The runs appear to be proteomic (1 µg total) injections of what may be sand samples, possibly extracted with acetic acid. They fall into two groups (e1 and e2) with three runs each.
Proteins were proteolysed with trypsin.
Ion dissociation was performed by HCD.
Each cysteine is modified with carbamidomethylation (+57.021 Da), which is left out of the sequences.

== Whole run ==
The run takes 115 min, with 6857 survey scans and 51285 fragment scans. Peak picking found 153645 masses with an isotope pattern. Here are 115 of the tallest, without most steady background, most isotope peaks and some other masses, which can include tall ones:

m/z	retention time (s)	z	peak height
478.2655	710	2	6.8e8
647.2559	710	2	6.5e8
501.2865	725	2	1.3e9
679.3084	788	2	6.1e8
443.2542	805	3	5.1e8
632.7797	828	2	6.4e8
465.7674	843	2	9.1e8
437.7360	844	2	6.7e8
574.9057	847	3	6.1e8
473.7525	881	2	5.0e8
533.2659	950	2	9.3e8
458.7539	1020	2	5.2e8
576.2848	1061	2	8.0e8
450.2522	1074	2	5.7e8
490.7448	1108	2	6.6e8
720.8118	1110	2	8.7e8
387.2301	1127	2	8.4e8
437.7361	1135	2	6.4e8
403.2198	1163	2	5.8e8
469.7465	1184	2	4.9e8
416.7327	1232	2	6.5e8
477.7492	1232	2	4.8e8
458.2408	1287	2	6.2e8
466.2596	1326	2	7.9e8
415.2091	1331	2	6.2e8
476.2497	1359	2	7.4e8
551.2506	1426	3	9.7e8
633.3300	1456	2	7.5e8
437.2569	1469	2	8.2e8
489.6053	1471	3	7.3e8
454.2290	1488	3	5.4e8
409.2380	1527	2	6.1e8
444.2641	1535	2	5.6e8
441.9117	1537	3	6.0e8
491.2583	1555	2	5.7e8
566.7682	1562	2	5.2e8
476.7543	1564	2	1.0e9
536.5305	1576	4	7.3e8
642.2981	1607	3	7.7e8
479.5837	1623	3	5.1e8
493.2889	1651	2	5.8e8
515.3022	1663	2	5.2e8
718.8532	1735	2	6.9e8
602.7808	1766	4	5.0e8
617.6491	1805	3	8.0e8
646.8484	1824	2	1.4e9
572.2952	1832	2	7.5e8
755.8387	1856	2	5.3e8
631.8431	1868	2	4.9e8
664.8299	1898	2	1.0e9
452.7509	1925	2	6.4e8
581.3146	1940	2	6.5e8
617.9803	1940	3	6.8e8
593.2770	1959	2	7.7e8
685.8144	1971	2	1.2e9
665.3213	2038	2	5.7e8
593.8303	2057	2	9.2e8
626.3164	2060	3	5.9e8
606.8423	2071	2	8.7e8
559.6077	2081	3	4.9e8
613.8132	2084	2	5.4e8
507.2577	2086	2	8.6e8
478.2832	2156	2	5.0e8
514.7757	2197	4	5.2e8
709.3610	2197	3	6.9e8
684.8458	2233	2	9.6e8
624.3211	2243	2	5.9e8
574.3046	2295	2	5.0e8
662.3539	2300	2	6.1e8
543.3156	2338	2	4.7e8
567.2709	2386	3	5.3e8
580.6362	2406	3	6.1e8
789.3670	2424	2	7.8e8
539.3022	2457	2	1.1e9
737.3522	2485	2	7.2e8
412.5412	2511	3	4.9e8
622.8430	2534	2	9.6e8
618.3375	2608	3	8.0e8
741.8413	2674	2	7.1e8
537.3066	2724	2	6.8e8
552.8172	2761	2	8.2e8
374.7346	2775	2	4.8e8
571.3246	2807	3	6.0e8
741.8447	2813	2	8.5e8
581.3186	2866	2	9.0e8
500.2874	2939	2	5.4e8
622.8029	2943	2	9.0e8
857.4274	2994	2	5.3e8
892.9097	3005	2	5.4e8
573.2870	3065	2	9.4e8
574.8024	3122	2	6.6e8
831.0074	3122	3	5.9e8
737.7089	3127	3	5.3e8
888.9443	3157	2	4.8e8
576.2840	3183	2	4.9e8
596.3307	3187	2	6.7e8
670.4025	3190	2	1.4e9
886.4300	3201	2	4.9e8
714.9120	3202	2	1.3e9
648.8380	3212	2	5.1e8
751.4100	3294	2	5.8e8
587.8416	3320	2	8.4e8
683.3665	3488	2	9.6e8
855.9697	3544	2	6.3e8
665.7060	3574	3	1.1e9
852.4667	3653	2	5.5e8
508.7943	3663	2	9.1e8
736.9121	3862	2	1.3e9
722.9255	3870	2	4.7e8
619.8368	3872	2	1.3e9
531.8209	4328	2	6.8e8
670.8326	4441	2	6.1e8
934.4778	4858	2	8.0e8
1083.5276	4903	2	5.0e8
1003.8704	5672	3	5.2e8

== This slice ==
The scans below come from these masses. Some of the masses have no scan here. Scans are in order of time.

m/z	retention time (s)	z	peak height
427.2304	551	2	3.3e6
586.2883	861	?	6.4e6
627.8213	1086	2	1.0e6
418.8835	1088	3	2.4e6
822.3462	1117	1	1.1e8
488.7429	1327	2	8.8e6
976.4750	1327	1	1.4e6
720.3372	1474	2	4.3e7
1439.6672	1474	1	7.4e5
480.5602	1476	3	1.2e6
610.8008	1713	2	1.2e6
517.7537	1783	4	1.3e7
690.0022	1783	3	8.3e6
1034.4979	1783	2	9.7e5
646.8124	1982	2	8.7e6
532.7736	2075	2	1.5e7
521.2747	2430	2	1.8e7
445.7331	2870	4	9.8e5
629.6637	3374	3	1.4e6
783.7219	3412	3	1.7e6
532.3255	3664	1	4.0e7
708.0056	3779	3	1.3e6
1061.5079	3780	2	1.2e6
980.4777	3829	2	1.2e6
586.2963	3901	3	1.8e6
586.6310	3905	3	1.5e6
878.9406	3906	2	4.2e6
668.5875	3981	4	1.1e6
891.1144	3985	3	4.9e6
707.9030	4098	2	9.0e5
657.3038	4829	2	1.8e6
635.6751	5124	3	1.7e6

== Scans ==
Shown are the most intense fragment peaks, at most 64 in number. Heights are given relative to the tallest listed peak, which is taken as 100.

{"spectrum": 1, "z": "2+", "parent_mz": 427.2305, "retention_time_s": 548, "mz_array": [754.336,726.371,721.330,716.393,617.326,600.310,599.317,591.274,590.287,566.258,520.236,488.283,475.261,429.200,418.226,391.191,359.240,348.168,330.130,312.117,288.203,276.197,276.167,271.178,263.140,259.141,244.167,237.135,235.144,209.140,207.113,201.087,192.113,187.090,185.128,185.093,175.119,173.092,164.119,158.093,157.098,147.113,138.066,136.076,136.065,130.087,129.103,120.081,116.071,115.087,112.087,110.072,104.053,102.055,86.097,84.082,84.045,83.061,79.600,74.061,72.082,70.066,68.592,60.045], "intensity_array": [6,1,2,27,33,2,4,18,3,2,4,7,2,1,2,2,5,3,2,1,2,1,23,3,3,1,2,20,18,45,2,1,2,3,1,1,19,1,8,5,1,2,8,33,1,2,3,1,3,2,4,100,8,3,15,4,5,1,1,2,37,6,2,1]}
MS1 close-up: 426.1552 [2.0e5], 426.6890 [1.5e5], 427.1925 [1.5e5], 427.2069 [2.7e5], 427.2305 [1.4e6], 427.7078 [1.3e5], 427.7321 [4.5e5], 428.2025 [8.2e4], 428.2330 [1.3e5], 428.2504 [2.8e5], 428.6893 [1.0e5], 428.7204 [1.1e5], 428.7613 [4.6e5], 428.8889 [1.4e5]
What each peak is: y1 +R 175.119, y2 +L 288.203, y3 +A 359.240, y4 +E 488.283, y5 +E 617.326, y6 +V 716.393, b2 +HV 237.135, b5 +EEA 566.258, y1-NH3 158.093, y2-NH3 271.178, y5-H2O 599.317, b3-H2O 348.168, a2 209.140, precursor-H2O++ 418.226, EA-CO internal 173.092, AL internal 185.128, EA internal 201.087, EEA-H2O internal 312.117, EEA internal 330.130, VEEA internal 429.200, immonium V 72.082, immonium E-H2O 84.045, immonium L/I 86.097, immonium E 102.055, immonium H 110.072, immonium R-NH3 112.087
Match: HVEEALR (confidence 0.99)

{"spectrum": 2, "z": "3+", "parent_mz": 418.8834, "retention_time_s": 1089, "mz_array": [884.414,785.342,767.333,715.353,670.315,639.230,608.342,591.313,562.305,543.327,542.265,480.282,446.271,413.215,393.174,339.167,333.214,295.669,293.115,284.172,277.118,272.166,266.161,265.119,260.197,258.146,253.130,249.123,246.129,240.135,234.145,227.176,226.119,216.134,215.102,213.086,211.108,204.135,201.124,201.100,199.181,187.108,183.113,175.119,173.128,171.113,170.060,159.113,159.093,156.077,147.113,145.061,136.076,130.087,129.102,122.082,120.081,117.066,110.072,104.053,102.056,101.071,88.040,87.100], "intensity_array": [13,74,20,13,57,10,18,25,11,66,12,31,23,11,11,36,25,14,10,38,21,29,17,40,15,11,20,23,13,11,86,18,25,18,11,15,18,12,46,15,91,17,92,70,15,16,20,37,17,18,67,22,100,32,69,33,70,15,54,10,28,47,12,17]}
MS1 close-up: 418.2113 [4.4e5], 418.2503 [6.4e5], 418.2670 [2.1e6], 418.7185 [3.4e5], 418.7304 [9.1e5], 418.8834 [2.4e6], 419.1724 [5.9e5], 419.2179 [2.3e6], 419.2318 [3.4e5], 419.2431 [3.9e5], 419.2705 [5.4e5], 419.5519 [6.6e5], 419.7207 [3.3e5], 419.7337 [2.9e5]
What each peak is: y1 +K 147.113, y2 +H 284.172, y3 +E 413.215, y6 +GAE 670.315, y7 +D 785.342, y7++ 393.174, y8 +V 884.414, b2 +LL 227.176, y1-H2O 129.102, y1-NH3 130.087, y2-H2O 266.161, y7-H2O 767.333, a2 199.181, LGS-H2O internal 240.135, LGS internal 258.146, immonium D 88.040, immonium E 102.056, immonium H 110.072
Match: LLGSVDGAEEHK (confidence 0.99)

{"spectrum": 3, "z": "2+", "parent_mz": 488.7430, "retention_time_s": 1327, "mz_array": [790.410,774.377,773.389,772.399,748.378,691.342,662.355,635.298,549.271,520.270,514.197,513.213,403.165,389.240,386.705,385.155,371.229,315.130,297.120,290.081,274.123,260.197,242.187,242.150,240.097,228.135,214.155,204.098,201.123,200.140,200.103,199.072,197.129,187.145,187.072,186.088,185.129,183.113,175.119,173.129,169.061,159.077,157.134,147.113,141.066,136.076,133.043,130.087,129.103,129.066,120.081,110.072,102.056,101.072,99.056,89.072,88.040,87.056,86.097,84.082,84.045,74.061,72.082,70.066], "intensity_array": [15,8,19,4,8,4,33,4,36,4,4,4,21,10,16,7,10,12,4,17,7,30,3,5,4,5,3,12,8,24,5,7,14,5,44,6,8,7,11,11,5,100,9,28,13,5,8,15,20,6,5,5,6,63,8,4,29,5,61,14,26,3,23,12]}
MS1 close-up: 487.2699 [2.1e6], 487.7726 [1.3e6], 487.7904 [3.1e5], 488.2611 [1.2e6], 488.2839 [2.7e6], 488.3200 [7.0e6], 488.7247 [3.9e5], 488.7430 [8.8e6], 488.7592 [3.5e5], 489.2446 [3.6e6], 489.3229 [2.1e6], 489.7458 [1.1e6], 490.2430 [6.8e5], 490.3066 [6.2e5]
What each peak is: y1 +K 147.113, y2 +L 260.197, y3 +E 389.240, y4 +C 549.271, y5 +I 662.355, y6 +Q 790.410, b2 +DA 187.072, b3 +Q 315.130, y1-H2O 129.103, y1-NH3 130.087, y2-H2O 242.187, y3-H2O 371.229, y6-H2O 772.399, y6-NH3 773.389, y6-H2O++ 386.705, b2-H2O 169.061, b3-H2O 297.120, a1 88.040, a2 159.077, AQ internal 200.103, QI-CO internal 214.155, QI internal 242.150, IC internal 274.123, CE internal 290.081, ICE-H2O internal 385.155, ICE internal 403.165, immonium E-H2O 84.045, immonium K-NH3 84.082, immonium L/I 86.097, immonium Q 101.072, immonium E 102.056, immonium C(cam) 133.043
Match: DAQICELK (confidence 0.99)

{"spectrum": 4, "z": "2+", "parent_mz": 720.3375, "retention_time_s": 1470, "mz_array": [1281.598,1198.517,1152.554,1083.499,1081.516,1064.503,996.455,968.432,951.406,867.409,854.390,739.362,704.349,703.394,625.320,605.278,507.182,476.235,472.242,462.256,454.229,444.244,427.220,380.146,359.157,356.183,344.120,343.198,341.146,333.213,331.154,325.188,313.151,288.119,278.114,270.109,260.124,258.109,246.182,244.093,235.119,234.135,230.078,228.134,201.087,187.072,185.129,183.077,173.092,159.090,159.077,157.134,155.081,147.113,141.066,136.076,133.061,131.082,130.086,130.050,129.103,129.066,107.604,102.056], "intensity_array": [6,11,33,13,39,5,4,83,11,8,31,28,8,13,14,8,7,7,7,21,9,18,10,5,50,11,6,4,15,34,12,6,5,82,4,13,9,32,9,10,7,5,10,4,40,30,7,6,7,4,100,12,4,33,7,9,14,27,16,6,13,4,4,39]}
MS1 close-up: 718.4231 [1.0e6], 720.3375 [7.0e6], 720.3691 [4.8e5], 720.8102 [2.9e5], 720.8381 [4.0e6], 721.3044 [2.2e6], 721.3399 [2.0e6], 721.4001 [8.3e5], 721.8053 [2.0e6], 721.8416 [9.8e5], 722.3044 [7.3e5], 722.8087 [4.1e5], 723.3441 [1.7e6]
What each peak is: y1 +K 147.113, y2 +V 246.182, y3 +S 333.213, y4 +E 462.256, y5 +Y 625.320, y6 +N 739.362, y7 +D 854.390, y8 +N 968.432, y9 +L 1081.516, y10 +A 1152.554, y11 +E 1281.598, b2 +TG 159.077, b3 +E 288.119, b4 +A 359.157, b5 +L 472.242, y1-H2O 129.103, y1-NH3 130.086, y4-H2O 444.244, y8-NH3 951.406, b2-H2O 141.066, b3-H2O 270.109, b4-H2O 341.146, b5-H2O 454.229, a2 131.082, a3 260.124, AL-CO internal 157.134, EA-CO internal 173.092, EA-H2O internal 183.077, AL internal 185.129, GE internal 187.072, EA internal 201.087, LN internal 228.134, ND internal 230.078, GEA internal 258.109, NY internal 278.114, NDN internal 344.120, YES internal 380.146, NDNY internal 507.182, immonium E 102.056, immonium Y 136.076
Match: TGEALNDNYESVK (confidence 0.99)

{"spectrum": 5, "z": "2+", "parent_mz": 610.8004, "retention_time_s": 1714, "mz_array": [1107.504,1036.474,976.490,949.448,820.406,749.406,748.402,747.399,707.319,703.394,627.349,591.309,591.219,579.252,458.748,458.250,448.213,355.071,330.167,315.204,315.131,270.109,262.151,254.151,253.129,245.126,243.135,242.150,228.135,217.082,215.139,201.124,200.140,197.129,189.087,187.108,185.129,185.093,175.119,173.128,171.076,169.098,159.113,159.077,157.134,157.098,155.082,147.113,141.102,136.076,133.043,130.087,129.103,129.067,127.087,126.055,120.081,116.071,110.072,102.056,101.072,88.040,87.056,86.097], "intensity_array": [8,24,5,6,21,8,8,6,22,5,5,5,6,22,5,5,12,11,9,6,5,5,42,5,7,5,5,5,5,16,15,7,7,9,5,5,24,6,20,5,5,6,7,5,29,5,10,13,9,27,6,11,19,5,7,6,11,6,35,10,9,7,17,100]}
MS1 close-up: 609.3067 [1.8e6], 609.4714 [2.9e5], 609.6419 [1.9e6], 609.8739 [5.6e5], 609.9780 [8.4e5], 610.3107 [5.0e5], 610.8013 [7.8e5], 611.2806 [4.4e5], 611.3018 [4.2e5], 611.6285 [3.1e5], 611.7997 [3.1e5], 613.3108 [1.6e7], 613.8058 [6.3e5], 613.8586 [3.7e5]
What each peak is: y1 +R 175.119, y2 +S 262.151, y4 +AD 448.213, y5 +M 579.252, y6 +Q 707.319, y7 +L 820.406, y8 +E 949.448, y9 +S 1036.474, y10 +A 1107.504, b2 +LA 185.129, y2-NH3 245.126, b3-H2O 254.151, a2 157.134, AS internal 159.077, SE-CO internal 189.087, EL-CO internal 215.139, SE internal 217.082, LQ internal 242.150, EL internal 243.135, SEL internal 330.167, immonium L/I 86.097, immonium D 88.040, immonium Q 101.072, immonium E 102.056
Match: LASELQMADSR (confidence 0.99)

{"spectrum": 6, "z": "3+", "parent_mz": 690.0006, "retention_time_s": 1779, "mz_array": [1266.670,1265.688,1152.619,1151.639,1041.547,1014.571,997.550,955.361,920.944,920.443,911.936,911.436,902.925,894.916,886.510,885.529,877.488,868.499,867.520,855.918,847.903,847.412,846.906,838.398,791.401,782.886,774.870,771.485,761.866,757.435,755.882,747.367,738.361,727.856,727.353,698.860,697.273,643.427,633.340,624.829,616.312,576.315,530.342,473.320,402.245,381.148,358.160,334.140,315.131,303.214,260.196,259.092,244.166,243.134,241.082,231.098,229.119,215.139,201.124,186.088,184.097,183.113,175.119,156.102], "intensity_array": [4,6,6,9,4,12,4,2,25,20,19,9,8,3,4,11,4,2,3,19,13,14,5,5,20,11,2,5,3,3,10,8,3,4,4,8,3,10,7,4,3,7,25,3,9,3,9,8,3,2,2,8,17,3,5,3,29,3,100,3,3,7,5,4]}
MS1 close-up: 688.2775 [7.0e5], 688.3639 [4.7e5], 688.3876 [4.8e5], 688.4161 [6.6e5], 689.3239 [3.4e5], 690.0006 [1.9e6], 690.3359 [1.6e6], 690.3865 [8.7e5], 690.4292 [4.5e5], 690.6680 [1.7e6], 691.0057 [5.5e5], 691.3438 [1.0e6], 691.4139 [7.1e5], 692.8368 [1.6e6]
What each peak is: y2 +RK 303.214, y4 +GL 473.320, y5 +G 530.342, y6 +L 643.427, y7 +Q 771.485, y8 +N 885.529, y9 +E 1014.571, y10 +H 1151.639, y10++ 576.315, y11++ +N 633.340, y12++ +M 698.860, y13++ +N 755.882, y14++ +A 791.401, y15++ +E 855.918, y16++ +E 920.443, b2 +DL 229.119, b3 +E 358.160, y8-NH3 868.499, y9-NH3 997.550, y11-NH3++ 624.829, y13-NH3++ 747.367, y14-NH3++ 782.886, y15-NH3++ 847.412, y16-H2O++ 911.436, y16-NH3++ 911.936, a2 201.124, AN internal 186.088, LE-CO internal 215.139, EE-CO internal 231.098, EE-H2O internal 241.082, LE internal 243.134, EE internal 259.092, EAN internal 315.131, y16++ M+1 920.944
Match: DLEEANMNHENQLGGLRK (confidence 0.99)

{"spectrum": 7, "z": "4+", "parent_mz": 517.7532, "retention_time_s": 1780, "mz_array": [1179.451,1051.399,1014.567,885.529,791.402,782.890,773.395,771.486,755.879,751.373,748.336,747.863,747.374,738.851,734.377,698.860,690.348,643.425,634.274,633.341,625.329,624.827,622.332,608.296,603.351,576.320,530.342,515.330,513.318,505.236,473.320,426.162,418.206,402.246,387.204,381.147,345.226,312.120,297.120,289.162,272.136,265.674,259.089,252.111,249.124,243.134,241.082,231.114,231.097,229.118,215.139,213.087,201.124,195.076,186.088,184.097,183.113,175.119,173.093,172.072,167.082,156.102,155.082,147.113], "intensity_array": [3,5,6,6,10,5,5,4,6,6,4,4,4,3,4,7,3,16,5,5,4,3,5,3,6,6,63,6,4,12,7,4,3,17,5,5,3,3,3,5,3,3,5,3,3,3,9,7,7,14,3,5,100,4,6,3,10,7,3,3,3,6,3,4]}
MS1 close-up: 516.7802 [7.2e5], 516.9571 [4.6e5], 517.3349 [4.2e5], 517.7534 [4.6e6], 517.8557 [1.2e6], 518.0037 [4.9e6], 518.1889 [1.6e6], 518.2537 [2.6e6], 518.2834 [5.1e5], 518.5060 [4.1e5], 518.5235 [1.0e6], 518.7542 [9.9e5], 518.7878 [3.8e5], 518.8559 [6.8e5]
The same neutral mass as scan 6, in a different charge state and at about the same time. The peaks in common include that scan's y7, y8, y9, y10++, y11++, y12++, y13++ and y14++.
What each peak is: y1 +K 147.113, y4 +GLR 473.320, y5 +G 530.342, y5++ 265.674, y6 +L 643.425, y7 +Q 771.486, y8 +N 885.529, y9 +E 1014.567, y10++ +H 576.320, y11++ +N 633.341, y12++ +M 698.860, y13++ +N 755.879, y14++ +A 791.402, b2 +DL 229.118, y5-NH3 513.318, y11-NH3++ 624.827, y12-NH3++ 690.348, y13-NH3++ 747.374, y14-NH3++ 782.890, a2 201.124, AN internal 186.088, LE-CO internal 215.139, LE internal 243.134, NH internal 252.111, y11-NH3++ M+1 625.329
Match: DLEEANMNHENQLGGLRK (confidence 0.99)

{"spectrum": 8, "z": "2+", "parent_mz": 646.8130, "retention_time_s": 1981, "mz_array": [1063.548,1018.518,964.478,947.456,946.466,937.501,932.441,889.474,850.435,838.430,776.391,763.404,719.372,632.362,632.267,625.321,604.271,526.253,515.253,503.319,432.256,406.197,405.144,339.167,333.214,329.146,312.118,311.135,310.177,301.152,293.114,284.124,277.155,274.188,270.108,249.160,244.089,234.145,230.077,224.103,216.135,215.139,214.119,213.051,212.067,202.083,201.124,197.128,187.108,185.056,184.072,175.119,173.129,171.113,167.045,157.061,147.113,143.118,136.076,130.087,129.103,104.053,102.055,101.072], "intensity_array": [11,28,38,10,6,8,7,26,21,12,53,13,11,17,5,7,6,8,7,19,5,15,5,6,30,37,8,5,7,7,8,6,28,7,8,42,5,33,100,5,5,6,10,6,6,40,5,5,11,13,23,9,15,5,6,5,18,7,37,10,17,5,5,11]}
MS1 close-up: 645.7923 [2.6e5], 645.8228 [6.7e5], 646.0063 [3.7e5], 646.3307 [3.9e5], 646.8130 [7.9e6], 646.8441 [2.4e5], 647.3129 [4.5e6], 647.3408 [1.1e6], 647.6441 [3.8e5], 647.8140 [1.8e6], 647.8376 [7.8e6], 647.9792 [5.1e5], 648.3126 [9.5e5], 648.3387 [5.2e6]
What each peak is: y1 +K 147.113, y2 +S 234.145, y3 +V 333.214, y5 +GI 503.319, y6 +E 632.362, y7 +M 763.404, y8 +S 850.435, y9 +N 964.478, y10 +V 1063.548, b2 +ND 230.077, b3 +V 329.146, y1-H2O 129.103, y1-NH3 130.087, y2-H2O 216.135, y9-H2O 946.466, y9-NH3 947.456, b2-H2O 212.067, b2-NH3 213.051, b3-H2O 311.135, b3-NH3 312.118, a2 202.083, a3 301.152, GI-CO internal 143.118, GI internal 171.113, VS internal 187.108, VN internal 214.119, SMEG internal 405.144, immonium E 102.055, immonium M 104.053
Match: NDVNSMEGIVSK (confidence 0.99)

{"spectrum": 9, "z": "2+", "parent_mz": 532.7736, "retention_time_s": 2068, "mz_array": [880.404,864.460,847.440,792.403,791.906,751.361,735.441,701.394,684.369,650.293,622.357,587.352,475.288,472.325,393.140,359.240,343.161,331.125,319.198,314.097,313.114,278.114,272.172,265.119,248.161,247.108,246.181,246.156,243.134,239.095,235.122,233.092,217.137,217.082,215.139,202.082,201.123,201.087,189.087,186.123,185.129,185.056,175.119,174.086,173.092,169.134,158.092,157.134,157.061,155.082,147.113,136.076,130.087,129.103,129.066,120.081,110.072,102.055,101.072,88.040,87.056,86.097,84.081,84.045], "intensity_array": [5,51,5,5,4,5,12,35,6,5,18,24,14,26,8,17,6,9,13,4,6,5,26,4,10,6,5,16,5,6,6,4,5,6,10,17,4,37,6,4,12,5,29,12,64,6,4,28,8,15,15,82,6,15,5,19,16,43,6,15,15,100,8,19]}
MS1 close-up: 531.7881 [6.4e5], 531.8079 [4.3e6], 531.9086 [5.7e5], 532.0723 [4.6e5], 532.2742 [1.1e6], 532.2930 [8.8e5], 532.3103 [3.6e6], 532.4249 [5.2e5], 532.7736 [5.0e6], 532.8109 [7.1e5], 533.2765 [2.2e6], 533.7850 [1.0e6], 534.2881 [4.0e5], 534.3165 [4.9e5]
What each peak is: y1 +R 175.119, y2 +A 246.156, y3 +L 359.240, y4 +L 472.325, y5 +D 587.352, y6 +N 701.394, y7 +Y 864.460, b2 +AE 201.087, y1-NH3 158.092, y6-NH3 684.369, y7-NH3 847.440, a2 173.092, LA-CO internal 157.134, LA internal 185.129, YN internal 278.114, NDL internal 343.161, YND internal 393.140, immonium E-H2O 84.045, immonium L/I 86.097, immonium N 87.056, immonium D 88.040, immonium E 102.055, immonium Y 136.076
Match: AEYNDLLAR (confidence 0.99)

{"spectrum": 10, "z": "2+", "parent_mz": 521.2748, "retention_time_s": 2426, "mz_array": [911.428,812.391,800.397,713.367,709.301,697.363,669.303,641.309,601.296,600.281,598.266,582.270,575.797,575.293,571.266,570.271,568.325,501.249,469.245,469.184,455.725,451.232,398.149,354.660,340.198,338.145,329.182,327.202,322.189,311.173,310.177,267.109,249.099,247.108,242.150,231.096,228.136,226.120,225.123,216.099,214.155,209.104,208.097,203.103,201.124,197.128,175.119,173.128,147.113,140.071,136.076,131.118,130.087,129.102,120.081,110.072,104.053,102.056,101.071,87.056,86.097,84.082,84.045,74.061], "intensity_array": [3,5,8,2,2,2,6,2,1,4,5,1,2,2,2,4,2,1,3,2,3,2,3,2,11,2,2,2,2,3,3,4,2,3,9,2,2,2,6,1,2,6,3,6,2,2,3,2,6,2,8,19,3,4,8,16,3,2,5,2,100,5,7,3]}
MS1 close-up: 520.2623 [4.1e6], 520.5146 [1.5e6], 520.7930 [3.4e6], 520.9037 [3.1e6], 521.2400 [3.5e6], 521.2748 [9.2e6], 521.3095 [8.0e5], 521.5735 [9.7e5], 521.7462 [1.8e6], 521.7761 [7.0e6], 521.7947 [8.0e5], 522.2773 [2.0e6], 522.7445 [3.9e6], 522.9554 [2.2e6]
What each peak is: y3 +HAL 340.198, y4 +E 469.245, y5 +M 600.281, y6 +L 713.367, y7 +S 800.397, b2 +IQ 242.150, b3 +S 329.182, b8++ 455.725, y3-H2O 322.189, y4-H2O 451.232, y4-H2O++ 226.120, y5-H2O 582.270, y8-NH3 911.428, b2-NH3 225.123, b3-H2O 311.173, a2 214.155, SL-CO internal 173.128, SL internal 201.124, HA internal 209.104, QS internal 216.099, EH-H2O internal 249.099, EH internal 267.109, EHA internal 338.145, MEH internal 398.149, MEHA internal 469.184, immonium E-H2O 84.045, immonium L/I 86.097, immonium Q 101.071, immonium E 102.056, immonium M 104.053, immonium H 110.072
Match: IQSLMEHAL (confidence 0.99)

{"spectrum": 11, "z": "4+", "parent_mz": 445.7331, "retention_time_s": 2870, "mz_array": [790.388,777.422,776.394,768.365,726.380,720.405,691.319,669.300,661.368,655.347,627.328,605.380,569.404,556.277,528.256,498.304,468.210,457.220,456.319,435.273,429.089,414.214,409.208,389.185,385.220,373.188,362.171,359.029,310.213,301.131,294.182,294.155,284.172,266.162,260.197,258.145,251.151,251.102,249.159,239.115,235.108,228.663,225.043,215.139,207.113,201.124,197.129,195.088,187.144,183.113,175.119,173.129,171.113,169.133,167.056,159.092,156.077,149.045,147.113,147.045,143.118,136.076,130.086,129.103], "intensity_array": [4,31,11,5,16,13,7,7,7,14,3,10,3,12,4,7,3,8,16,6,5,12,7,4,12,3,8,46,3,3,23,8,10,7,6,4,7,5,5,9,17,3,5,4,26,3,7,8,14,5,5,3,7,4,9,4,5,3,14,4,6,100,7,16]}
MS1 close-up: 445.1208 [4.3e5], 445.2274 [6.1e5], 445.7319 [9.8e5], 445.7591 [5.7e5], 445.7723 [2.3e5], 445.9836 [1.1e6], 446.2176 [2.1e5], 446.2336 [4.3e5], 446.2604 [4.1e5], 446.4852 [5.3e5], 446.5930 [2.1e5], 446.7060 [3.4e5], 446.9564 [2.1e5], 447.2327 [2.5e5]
What each peak is: y1 +K 147.113, y2 +H 284.172, y3 +T 385.220, y4 +L 498.304, y5 +Y 661.368, y6 +D 776.394, b3 +YLH 414.214, b5 +YN 691.319, b6 +V 790.388, y1-H2O 129.103, y1-NH3 130.086, y2-H2O 266.162, a2 249.159, LHYN internal 528.256, immonium Y 136.076
Match: YLHYNVTLDYLTHK (confidence 0.99)
Likely interfering peptide: YAVFDFK, charge 2, m/z 445.23; its peaks: b2 235.108, y2 294.182, y3 409.208, y4 556.277, y5 655.347, y6 726.380

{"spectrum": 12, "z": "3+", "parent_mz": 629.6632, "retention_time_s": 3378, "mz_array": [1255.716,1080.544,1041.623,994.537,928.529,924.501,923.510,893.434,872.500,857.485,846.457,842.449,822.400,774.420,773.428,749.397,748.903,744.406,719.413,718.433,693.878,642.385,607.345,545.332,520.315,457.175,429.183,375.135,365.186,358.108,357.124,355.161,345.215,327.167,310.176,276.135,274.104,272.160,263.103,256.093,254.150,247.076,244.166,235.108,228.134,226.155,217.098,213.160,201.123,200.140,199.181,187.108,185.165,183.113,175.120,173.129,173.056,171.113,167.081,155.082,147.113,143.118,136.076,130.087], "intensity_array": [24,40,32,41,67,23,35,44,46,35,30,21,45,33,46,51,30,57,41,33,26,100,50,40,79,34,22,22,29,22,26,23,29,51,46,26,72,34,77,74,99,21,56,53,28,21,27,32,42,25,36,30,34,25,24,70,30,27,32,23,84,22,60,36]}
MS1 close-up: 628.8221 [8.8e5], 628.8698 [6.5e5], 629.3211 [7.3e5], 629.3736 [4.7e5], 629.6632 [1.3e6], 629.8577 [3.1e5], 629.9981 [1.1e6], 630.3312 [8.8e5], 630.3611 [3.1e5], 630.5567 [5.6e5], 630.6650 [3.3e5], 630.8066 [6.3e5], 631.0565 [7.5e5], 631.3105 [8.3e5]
What each peak is: y1 +K 147.113, y2 +Y 310.176, y4 +PL 520.315, y5 +S 607.345, y6 +H 744.406, y7 +L 857.485, y8 +A 928.529, y9 +I 1041.623, y11 +DV 1255.716, y12++ +M 693.878, b2 +GD 173.056, b3 +T 274.104, y1-NH3 130.087, y13-H2O++ 748.903, y13-NH3++ 749.397, b3-H2O 256.093, b4-H2O 355.161, QMD internal 375.135, immonium Y 136.076
Match: GDTVQMDVIALHSPLYK (confidence 0.99)

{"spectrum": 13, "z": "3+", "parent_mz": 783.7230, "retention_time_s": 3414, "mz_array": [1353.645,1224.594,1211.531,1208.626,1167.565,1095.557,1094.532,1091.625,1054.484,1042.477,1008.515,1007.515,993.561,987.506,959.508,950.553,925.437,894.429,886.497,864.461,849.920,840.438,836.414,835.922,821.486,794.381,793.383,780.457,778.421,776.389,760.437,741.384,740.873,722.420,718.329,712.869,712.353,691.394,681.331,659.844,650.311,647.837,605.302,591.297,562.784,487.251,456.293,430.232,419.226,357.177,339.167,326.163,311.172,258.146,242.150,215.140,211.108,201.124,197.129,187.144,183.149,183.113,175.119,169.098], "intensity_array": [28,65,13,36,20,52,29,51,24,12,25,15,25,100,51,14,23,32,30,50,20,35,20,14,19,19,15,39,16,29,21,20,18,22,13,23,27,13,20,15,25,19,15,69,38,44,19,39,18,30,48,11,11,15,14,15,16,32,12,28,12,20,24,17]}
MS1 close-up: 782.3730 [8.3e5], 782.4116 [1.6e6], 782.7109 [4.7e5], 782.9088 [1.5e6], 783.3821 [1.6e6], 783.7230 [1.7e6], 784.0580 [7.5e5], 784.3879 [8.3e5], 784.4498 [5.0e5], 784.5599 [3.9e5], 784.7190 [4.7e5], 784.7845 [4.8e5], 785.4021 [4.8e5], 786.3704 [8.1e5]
What each peak is: y4 430.232, y5 +G 487.251, y6 +Y 650.311, y9 +GAF 925.437, y10 +E 1054.484, y11 +I 1167.565, y12 +G 1224.594, y13++ +H 681.331, b7 840.438, b8 +F 987.506, b9++ +H 562.784, b10++ +G 591.297, b11++ +I 647.837, b12++ +E 712.353, b13++ +G 740.873, b14++ +A 776.389, b15++ +F 849.920, y2-H2O 258.146, b2-NH3 326.163, a8 959.508, GIEG internal 357.177, SLAF internal 419.226
Match: WREPSLAFHGIEGAFYGPGEK via the M+1 peak (confidence 0.99)

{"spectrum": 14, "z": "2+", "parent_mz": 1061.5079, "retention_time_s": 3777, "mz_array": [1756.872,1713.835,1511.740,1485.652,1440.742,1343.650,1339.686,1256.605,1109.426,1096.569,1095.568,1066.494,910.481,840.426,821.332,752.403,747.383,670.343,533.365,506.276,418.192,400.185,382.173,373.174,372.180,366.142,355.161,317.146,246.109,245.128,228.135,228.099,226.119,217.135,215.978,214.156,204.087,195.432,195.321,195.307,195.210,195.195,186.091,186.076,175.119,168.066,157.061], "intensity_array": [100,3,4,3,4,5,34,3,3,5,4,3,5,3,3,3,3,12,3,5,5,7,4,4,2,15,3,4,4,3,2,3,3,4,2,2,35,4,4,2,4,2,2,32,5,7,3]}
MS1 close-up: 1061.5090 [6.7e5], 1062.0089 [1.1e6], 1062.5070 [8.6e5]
What each peak is: y1 +R 175.119, y4 +SML 506.276, y6 +FV 752.403, y8 +SA 910.481, y10 +GQ 1095.568, y12 +PF 1339.686, y12++ 670.343, y13 +T 1440.742, b3 +SSA 246.109, b4 +A 317.146, b5 +T 418.192, y14-H2O++ 747.383, b2-H2O 157.061, b3-H2O 228.099, b5-H2O 400.185, HexNAc-2H2O 168.066, HexNAc-H2O 186.076, HexNAc 204.087, HexHexNAc 366.142, Y0 1756.872, PF-CO internal 217.135, PF internal 245.128, y10 M+1 1096.569
Match: SSAATPFGQSAFVSMLR + O-linked sugar of composition HexNAc1Hex1 (+365.132 Da) (site open) (confidence 0.90)

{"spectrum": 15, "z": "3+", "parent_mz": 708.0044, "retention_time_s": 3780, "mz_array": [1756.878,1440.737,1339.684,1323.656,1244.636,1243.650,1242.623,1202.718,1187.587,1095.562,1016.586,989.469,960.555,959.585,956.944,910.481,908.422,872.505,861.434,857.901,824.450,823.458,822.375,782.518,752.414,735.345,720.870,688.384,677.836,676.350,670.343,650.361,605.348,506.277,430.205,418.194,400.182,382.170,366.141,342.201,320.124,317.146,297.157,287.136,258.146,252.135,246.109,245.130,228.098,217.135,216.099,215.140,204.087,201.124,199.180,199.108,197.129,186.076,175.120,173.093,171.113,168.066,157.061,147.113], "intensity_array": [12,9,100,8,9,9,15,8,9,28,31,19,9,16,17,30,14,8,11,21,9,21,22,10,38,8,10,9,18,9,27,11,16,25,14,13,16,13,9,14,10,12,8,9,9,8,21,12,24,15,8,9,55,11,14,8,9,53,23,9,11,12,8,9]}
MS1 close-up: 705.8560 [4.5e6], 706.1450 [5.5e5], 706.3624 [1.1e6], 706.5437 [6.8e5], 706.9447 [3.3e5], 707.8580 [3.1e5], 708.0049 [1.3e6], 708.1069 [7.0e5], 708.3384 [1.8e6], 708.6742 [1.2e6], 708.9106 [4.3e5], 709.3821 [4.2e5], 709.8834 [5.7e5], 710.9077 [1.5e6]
What each peak is: y1 +R 175.120, y4 +SML 506.277, y5 +V 605.348, y6 +F 752.414, y7 +A 823.458, y8 +S 910.481, y10 +GQ 1095.562, y11 +F 1242.623, y12 +P 1339.684, y12++ 670.343, y13 +T 1440.737, y13++ 720.870, b3 +SSA 246.109, b4 +A 317.146, b5 +T 418.194, y4-NH3++ 245.130, b2-H2O 157.061, b3-H2O 228.098, b5-H2O 400.182, HexNAc-2H2O 168.066, HexNAc-H2O 186.076, HexNAc 204.087, HexHexNAc 366.141, Y0 1756.878, TP-CO internal 171.113, AT internal 173.093, TP internal 199.108, QS internal 216.099, QSA internal 287.136
Match: SSAATPFGQSAFVSMLR plus O-linked sugar of composition HexNAc1Hex1 (+365.132 Da), site not determined (confidence 0.90)

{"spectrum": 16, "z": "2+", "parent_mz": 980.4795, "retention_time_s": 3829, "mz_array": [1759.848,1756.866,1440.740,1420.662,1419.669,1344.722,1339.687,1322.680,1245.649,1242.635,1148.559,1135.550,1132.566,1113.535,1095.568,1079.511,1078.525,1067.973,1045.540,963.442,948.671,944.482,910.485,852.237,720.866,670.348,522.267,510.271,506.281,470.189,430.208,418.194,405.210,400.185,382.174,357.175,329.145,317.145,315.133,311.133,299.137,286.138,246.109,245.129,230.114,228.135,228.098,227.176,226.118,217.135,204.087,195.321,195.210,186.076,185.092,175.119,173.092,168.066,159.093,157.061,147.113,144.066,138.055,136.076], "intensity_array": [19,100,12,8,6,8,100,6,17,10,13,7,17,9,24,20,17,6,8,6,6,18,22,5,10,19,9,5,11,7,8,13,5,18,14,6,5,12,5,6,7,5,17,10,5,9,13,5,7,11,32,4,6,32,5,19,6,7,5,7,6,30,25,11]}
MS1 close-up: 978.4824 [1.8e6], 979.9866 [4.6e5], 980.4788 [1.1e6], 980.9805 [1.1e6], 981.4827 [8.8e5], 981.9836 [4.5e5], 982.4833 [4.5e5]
What each peak is: y1 +R 175.119, y4 +SML 506.281, y8 910.485, y10 +GQ 1095.568, y11 +F 1242.635, y12 +P 1339.687, y12++ 670.348, y13 +T 1440.740, y13++ 720.866, b3 +SSA 246.109, b4 +A 317.145, b5 +T 418.194, b2-H2O 157.061, b3-H2O 228.098, b4-H2O 299.137, b5-H2O 400.185, HexNAc fragment 138.055, HexNAc fragment 144.066, HexNAc-2H2O 168.066, HexNAc-H2O 186.076, HexNAc 204.087, Y0 1756.866, AT internal 173.092, PF-CO internal 217.135, SAA internal 230.114, PF internal 245.129, PFGQ internal 430.208
Match: SSAATPFGQSAFVSMLR with O-linked sugar of composition HexNAc1 (+203.079 Da) (unlocalised) (confidence 0.90)

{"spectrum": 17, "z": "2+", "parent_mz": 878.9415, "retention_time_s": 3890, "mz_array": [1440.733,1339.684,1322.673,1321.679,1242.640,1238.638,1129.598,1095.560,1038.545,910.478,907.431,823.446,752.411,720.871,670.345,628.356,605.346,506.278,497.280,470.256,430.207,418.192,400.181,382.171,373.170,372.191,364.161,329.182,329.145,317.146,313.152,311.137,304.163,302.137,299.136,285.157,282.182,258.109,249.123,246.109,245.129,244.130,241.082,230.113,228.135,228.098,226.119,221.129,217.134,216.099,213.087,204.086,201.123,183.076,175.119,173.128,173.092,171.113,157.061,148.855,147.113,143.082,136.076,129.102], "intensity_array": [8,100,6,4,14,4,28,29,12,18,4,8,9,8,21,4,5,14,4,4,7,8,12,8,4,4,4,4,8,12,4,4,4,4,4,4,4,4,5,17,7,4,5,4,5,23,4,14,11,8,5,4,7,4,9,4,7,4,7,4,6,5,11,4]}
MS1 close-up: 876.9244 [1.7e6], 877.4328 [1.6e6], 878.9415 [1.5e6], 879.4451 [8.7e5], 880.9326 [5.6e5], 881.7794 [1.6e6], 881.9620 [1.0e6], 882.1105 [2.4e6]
What each peak is: y1 +R 175.119, y4 +SML 506.278, y5 +V 605.346, y6 +F 752.411, y7 +A 823.446, y8 +S 910.478, y9 +Q 1038.545, y10 +G 1095.560, y11 +F 1242.640, y12 +P 1339.684, y12++ 670.345, y13 +T 1440.733, y13++ 720.871, b3 +SSA 246.109, b4 +A 317.146, b5 +T 418.192, y12-H2O 1321.679, y12-NH3 1322.673, b2-H2O 157.061, b3-H2O 228.098, b4-H2O 299.136, b5-H2O 400.181, AA internal 143.082, AT internal 173.092, QS internal 216.099, PF-CO internal 217.134, AAT-H2O internal 226.119, SAA internal 230.113, AAT internal 244.130, PF internal 245.129, PFGQ internal 430.207
Match: SSAATPFGQSAFVSMLR (confidence 0.99)

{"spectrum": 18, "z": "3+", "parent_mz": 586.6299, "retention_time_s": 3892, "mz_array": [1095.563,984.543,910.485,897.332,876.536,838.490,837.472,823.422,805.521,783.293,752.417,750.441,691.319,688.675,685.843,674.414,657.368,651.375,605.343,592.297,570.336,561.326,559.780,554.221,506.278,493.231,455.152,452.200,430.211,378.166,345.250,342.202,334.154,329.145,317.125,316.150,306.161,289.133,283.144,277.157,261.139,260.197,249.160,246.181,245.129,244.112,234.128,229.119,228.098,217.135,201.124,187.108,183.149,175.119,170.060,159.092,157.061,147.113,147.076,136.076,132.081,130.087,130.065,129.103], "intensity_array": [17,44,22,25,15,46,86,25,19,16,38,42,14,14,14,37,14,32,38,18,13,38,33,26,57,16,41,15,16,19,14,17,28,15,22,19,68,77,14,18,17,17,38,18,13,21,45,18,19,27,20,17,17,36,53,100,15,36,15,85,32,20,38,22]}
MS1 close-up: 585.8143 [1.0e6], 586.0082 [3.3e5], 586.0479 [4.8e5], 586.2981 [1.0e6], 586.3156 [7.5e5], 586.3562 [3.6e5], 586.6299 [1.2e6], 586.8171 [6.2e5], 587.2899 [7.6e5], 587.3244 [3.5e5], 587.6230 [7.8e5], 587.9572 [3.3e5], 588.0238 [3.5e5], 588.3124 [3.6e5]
What each peak is: y1 +R 175.119, y4 +SML 506.278, y5 +V 605.343, y6 +F 752.417, y8 +SA 910.485, y10 +GQ 1095.563, y4-NH3++ 245.129, b2-H2O 157.061, b3-H2O 228.098, a2 147.076
Match: SSAATPFGQSAFVSMLR via the M+1 peak (confidence 0.90)

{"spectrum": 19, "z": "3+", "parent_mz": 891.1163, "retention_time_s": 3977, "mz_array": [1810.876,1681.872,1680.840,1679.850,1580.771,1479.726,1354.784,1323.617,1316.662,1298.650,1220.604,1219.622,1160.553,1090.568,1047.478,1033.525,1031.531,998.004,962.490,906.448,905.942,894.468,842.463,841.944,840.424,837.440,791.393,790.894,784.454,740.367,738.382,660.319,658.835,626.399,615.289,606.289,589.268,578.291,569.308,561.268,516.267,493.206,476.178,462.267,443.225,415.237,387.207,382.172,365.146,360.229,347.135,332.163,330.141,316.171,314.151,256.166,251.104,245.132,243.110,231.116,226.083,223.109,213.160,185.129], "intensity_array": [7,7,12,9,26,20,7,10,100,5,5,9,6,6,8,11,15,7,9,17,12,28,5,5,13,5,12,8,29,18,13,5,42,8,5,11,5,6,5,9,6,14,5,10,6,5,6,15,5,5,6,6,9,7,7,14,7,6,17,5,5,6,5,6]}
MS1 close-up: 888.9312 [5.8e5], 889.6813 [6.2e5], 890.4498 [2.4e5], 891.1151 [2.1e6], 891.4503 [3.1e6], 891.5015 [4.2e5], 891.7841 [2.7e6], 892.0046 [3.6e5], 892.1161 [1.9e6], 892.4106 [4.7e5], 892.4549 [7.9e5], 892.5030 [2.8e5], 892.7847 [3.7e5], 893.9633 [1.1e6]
What each peak is: y4 462.267, y6 +FE 738.382, y7 +V 837.440, y8 +G 894.468, y9 +H 1031.531, y9++ 516.267, y11 +ST 1219.622, y12 +P 1316.662, y12++ 658.835, y13 +Y 1479.726, y13++ 740.367, y14 +T 1580.771, y14++ 790.894, y15 +V 1679.850, y15++ 840.424, y16 +M 1810.876, y16++ 905.942, y17++ +I 962.490, y18++ +A 998.004, y19++ +A 1033.525, b2 +YS 251.104, b3 +N 365.146, b4 +Q 493.206, b5 +L 606.289, y12-H2O 1298.650, b3-H2O 347.135, b4-NH3 476.178, b5-NH3 589.268, a2 223.109, a5 578.291, LA internal 185.129, MV internal 231.116, NQ internal 243.110, IM internal 245.132, LAA internal 256.166, MVT-H2O internal 314.151, AIM internal 316.171, SNQ internal 330.141, MVT internal 332.163, AAIM internal 387.207, AIMV internal 415.237, SNQL internal 443.225, y14++ M+1 791.393, y16++ M+1 906.448, y15 M+1 1680.840
Match: YSNQLAAIMVTYPSTHGVFESSIR (confidence 0.99)

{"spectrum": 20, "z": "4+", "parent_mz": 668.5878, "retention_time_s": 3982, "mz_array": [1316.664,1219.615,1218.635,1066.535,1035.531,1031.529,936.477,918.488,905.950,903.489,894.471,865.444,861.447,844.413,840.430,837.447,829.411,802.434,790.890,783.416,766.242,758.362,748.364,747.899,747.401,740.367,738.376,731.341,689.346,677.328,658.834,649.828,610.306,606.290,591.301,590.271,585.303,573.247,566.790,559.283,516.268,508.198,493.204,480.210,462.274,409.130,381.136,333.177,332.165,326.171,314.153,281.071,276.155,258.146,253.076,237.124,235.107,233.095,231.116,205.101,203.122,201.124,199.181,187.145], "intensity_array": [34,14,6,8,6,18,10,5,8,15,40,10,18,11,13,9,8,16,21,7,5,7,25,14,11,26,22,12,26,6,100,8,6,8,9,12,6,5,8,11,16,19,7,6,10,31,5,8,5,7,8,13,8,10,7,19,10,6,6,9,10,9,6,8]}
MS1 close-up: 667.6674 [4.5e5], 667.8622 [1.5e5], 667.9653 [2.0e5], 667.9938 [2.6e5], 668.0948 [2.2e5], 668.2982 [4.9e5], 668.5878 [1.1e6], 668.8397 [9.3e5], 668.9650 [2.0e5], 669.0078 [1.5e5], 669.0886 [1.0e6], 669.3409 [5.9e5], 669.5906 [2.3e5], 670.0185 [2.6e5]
Same neutral mass as scan 19, in a different charge state and at about the same time. Shared peaks include scan 19's y9++, y11, y12, y12++, y13++, y14++, y15++ and y16++.
What each peak is: y4 462.274, y6 +FE 738.376, y7 +V 837.447, y8 +G 894.471, y9 +H 1031.529, y9++ 516.268, y10++ +T 566.790, y11 +S 1219.615, y11++ 610.306, y12 +P 1316.664, y12++ 658.834, y13++ +Y 740.367, y14++ +T 790.890, y15++ +V 840.430, y16++ +M 905.950, y19+++ +AAI 689.346, b4 493.204, b5 +L 606.290, b6 +A 677.328, b7 +A 748.364, b8 +I 861.447, y12-H2O++ 649.828, b2-H2O 233.095, b7-NH3 731.341, b8-NH3 844.413, VT internal 201.124, MV-CO internal 203.122, MV internal 231.116, MVT-H2O internal 314.153, MVT internal 332.165
Match: YSNQLAAIMVTYPSTHGVFESSIR (confidence 0.99)

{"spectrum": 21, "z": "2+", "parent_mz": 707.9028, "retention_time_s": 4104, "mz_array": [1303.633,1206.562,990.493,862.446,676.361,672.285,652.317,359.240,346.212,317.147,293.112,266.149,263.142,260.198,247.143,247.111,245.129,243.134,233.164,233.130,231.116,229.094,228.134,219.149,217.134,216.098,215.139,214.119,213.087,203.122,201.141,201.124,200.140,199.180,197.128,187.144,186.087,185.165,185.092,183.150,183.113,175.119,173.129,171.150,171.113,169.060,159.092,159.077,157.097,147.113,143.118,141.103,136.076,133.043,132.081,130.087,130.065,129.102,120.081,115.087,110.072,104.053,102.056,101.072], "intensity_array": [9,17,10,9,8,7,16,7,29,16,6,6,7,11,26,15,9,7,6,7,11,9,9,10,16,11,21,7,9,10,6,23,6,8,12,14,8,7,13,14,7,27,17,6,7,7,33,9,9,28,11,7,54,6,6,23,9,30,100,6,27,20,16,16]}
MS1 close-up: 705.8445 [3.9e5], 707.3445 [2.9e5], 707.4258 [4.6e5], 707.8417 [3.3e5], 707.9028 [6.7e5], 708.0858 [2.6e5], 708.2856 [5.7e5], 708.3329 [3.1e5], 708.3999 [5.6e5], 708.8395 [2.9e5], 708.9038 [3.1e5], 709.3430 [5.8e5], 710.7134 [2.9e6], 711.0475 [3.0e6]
What each peak is: no ion series assigned
Match: none found

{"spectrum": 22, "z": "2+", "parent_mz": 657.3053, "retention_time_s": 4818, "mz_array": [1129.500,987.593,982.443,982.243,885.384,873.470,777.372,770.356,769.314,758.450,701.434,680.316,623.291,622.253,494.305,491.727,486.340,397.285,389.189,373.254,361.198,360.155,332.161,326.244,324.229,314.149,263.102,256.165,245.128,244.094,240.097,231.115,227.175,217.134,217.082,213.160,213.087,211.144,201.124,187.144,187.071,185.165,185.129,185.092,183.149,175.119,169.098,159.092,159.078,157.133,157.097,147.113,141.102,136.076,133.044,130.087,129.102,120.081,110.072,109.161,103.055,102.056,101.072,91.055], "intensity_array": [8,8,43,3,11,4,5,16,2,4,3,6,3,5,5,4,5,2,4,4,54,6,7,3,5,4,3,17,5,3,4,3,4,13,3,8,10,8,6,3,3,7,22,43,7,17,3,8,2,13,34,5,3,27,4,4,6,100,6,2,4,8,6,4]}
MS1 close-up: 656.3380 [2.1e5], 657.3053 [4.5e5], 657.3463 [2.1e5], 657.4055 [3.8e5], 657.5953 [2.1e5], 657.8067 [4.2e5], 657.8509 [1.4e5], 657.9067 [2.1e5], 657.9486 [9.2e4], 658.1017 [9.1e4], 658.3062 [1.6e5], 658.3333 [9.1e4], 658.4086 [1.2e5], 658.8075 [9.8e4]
What each peak is: y1 +R 175.119, y2 +W 361.198, y4 +FD 623.291, y5 +F 770.356, y6 +D 885.384, y7 +P 982.443, y7++ 491.727, y8 +F 1129.500, b2 +SP 185.092, b3 +F 332.161, b3-H2O 314.149, a2 157.097, PD internal 213.087, PF-CO internal 217.134, PF internal 245.128, DF internal 263.102, FPD internal 360.155, PDFFD internal 622.253, immonium F 120.081, immonium W 159.092
Match: SPFPDFFDWR (confidence 0.99)

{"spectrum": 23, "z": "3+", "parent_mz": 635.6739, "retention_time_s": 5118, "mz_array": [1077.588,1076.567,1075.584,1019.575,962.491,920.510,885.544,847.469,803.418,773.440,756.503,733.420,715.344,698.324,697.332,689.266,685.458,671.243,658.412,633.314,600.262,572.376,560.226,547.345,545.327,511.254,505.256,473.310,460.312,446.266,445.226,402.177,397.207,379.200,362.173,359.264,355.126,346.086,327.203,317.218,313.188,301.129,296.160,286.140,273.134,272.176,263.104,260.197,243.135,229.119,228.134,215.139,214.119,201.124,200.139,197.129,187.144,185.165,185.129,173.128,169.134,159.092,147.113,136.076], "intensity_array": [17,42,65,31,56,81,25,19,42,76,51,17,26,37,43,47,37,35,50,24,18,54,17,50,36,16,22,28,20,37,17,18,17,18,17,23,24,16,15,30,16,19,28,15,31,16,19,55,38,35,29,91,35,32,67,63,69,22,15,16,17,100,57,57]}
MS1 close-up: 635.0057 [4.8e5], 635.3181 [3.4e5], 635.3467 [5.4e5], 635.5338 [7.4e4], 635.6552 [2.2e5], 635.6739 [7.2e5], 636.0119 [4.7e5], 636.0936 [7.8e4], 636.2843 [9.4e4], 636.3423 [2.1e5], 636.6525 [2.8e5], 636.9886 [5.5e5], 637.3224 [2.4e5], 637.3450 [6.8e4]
What each peak is: y1 +K 147.113, y2 +L 260.197, y3 +V 359.264, y4 +N 473.310, y5 +V 572.376, y6 +L 685.458, y7 +A 756.503, y8 +E 885.544, b2 +NI 228.134, b5 +EQD 600.262, a2 200.139, VNV internal 313.188, LVN internal 327.203, immonium Y 136.076
Match: NIEQDYGSLEALVNVLK (confidence 0.99)
Likely interfering peptide: TLDDDEPVVFDIVEGLK, charge 3, m/z 635.32; its peaks: b2 215.139, y3 317.218, y5 545.327, y6 658.412, b6 689.266, y7 773.440, y8 920.510, y9 1019.575

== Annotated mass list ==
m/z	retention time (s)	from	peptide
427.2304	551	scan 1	HVEEALR
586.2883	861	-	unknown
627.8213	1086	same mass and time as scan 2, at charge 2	LLGSVDGAEEHK
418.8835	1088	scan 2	LLGSVDGAEEHK
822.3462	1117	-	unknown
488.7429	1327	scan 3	DAQICELK
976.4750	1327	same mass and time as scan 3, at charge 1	DAQICELK
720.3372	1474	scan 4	TGEALNDNYESVK
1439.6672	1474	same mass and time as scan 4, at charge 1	TGEALNDNYESVK
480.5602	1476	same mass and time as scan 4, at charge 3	TGEALNDNYESVK
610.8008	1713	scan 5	LASELQMADSR
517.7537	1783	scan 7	DLEEANMNHENQLGGLRK
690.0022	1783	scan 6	DLEEANMNHENQLGGLRK
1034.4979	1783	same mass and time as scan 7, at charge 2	DLEEANMNHENQLGGLRK
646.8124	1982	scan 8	NDVNSMEGIVSK
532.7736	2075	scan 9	AEYNDLLAR
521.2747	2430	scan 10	IQSLMEHAL
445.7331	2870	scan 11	YLHYNVTLDYLTHK
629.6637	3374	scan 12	GDTVQMDVIALHSPLYK
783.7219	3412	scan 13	WREPSLAFHGIEGAFYGPGEK via the M+1 peak
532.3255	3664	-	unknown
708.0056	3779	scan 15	SSAATPFGQSAFVSMLR + O-linked sugar of composition HexNAc1Hex1 (+365.132 Da) (site open)
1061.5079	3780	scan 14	SSAATPFGQSAFVSMLR, carrying O-linked sugar of composition HexNAc1Hex1 (+365.132 Da) at an undetermined site
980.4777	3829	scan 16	SSAATPFGQSAFVSMLR, carrying O-linked sugar of composition HexNAc1 (+203.079 Da) at an undetermined site
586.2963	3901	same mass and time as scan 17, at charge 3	SSAATPFGQSAFVSMLR
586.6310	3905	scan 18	SSAATPFGQSAFVSMLR via the M+1 peak
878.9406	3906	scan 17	SSAATPFGQSAFVSMLR
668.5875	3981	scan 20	YSNQLAAIMVTYPSTHGVFESSIR
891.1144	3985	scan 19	YSNQLAAIMVTYPSTHGVFESSIR
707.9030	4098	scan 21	unknown
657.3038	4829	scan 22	SPFPDFFDWR
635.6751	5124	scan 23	NIEQDYGSLEALVNVLK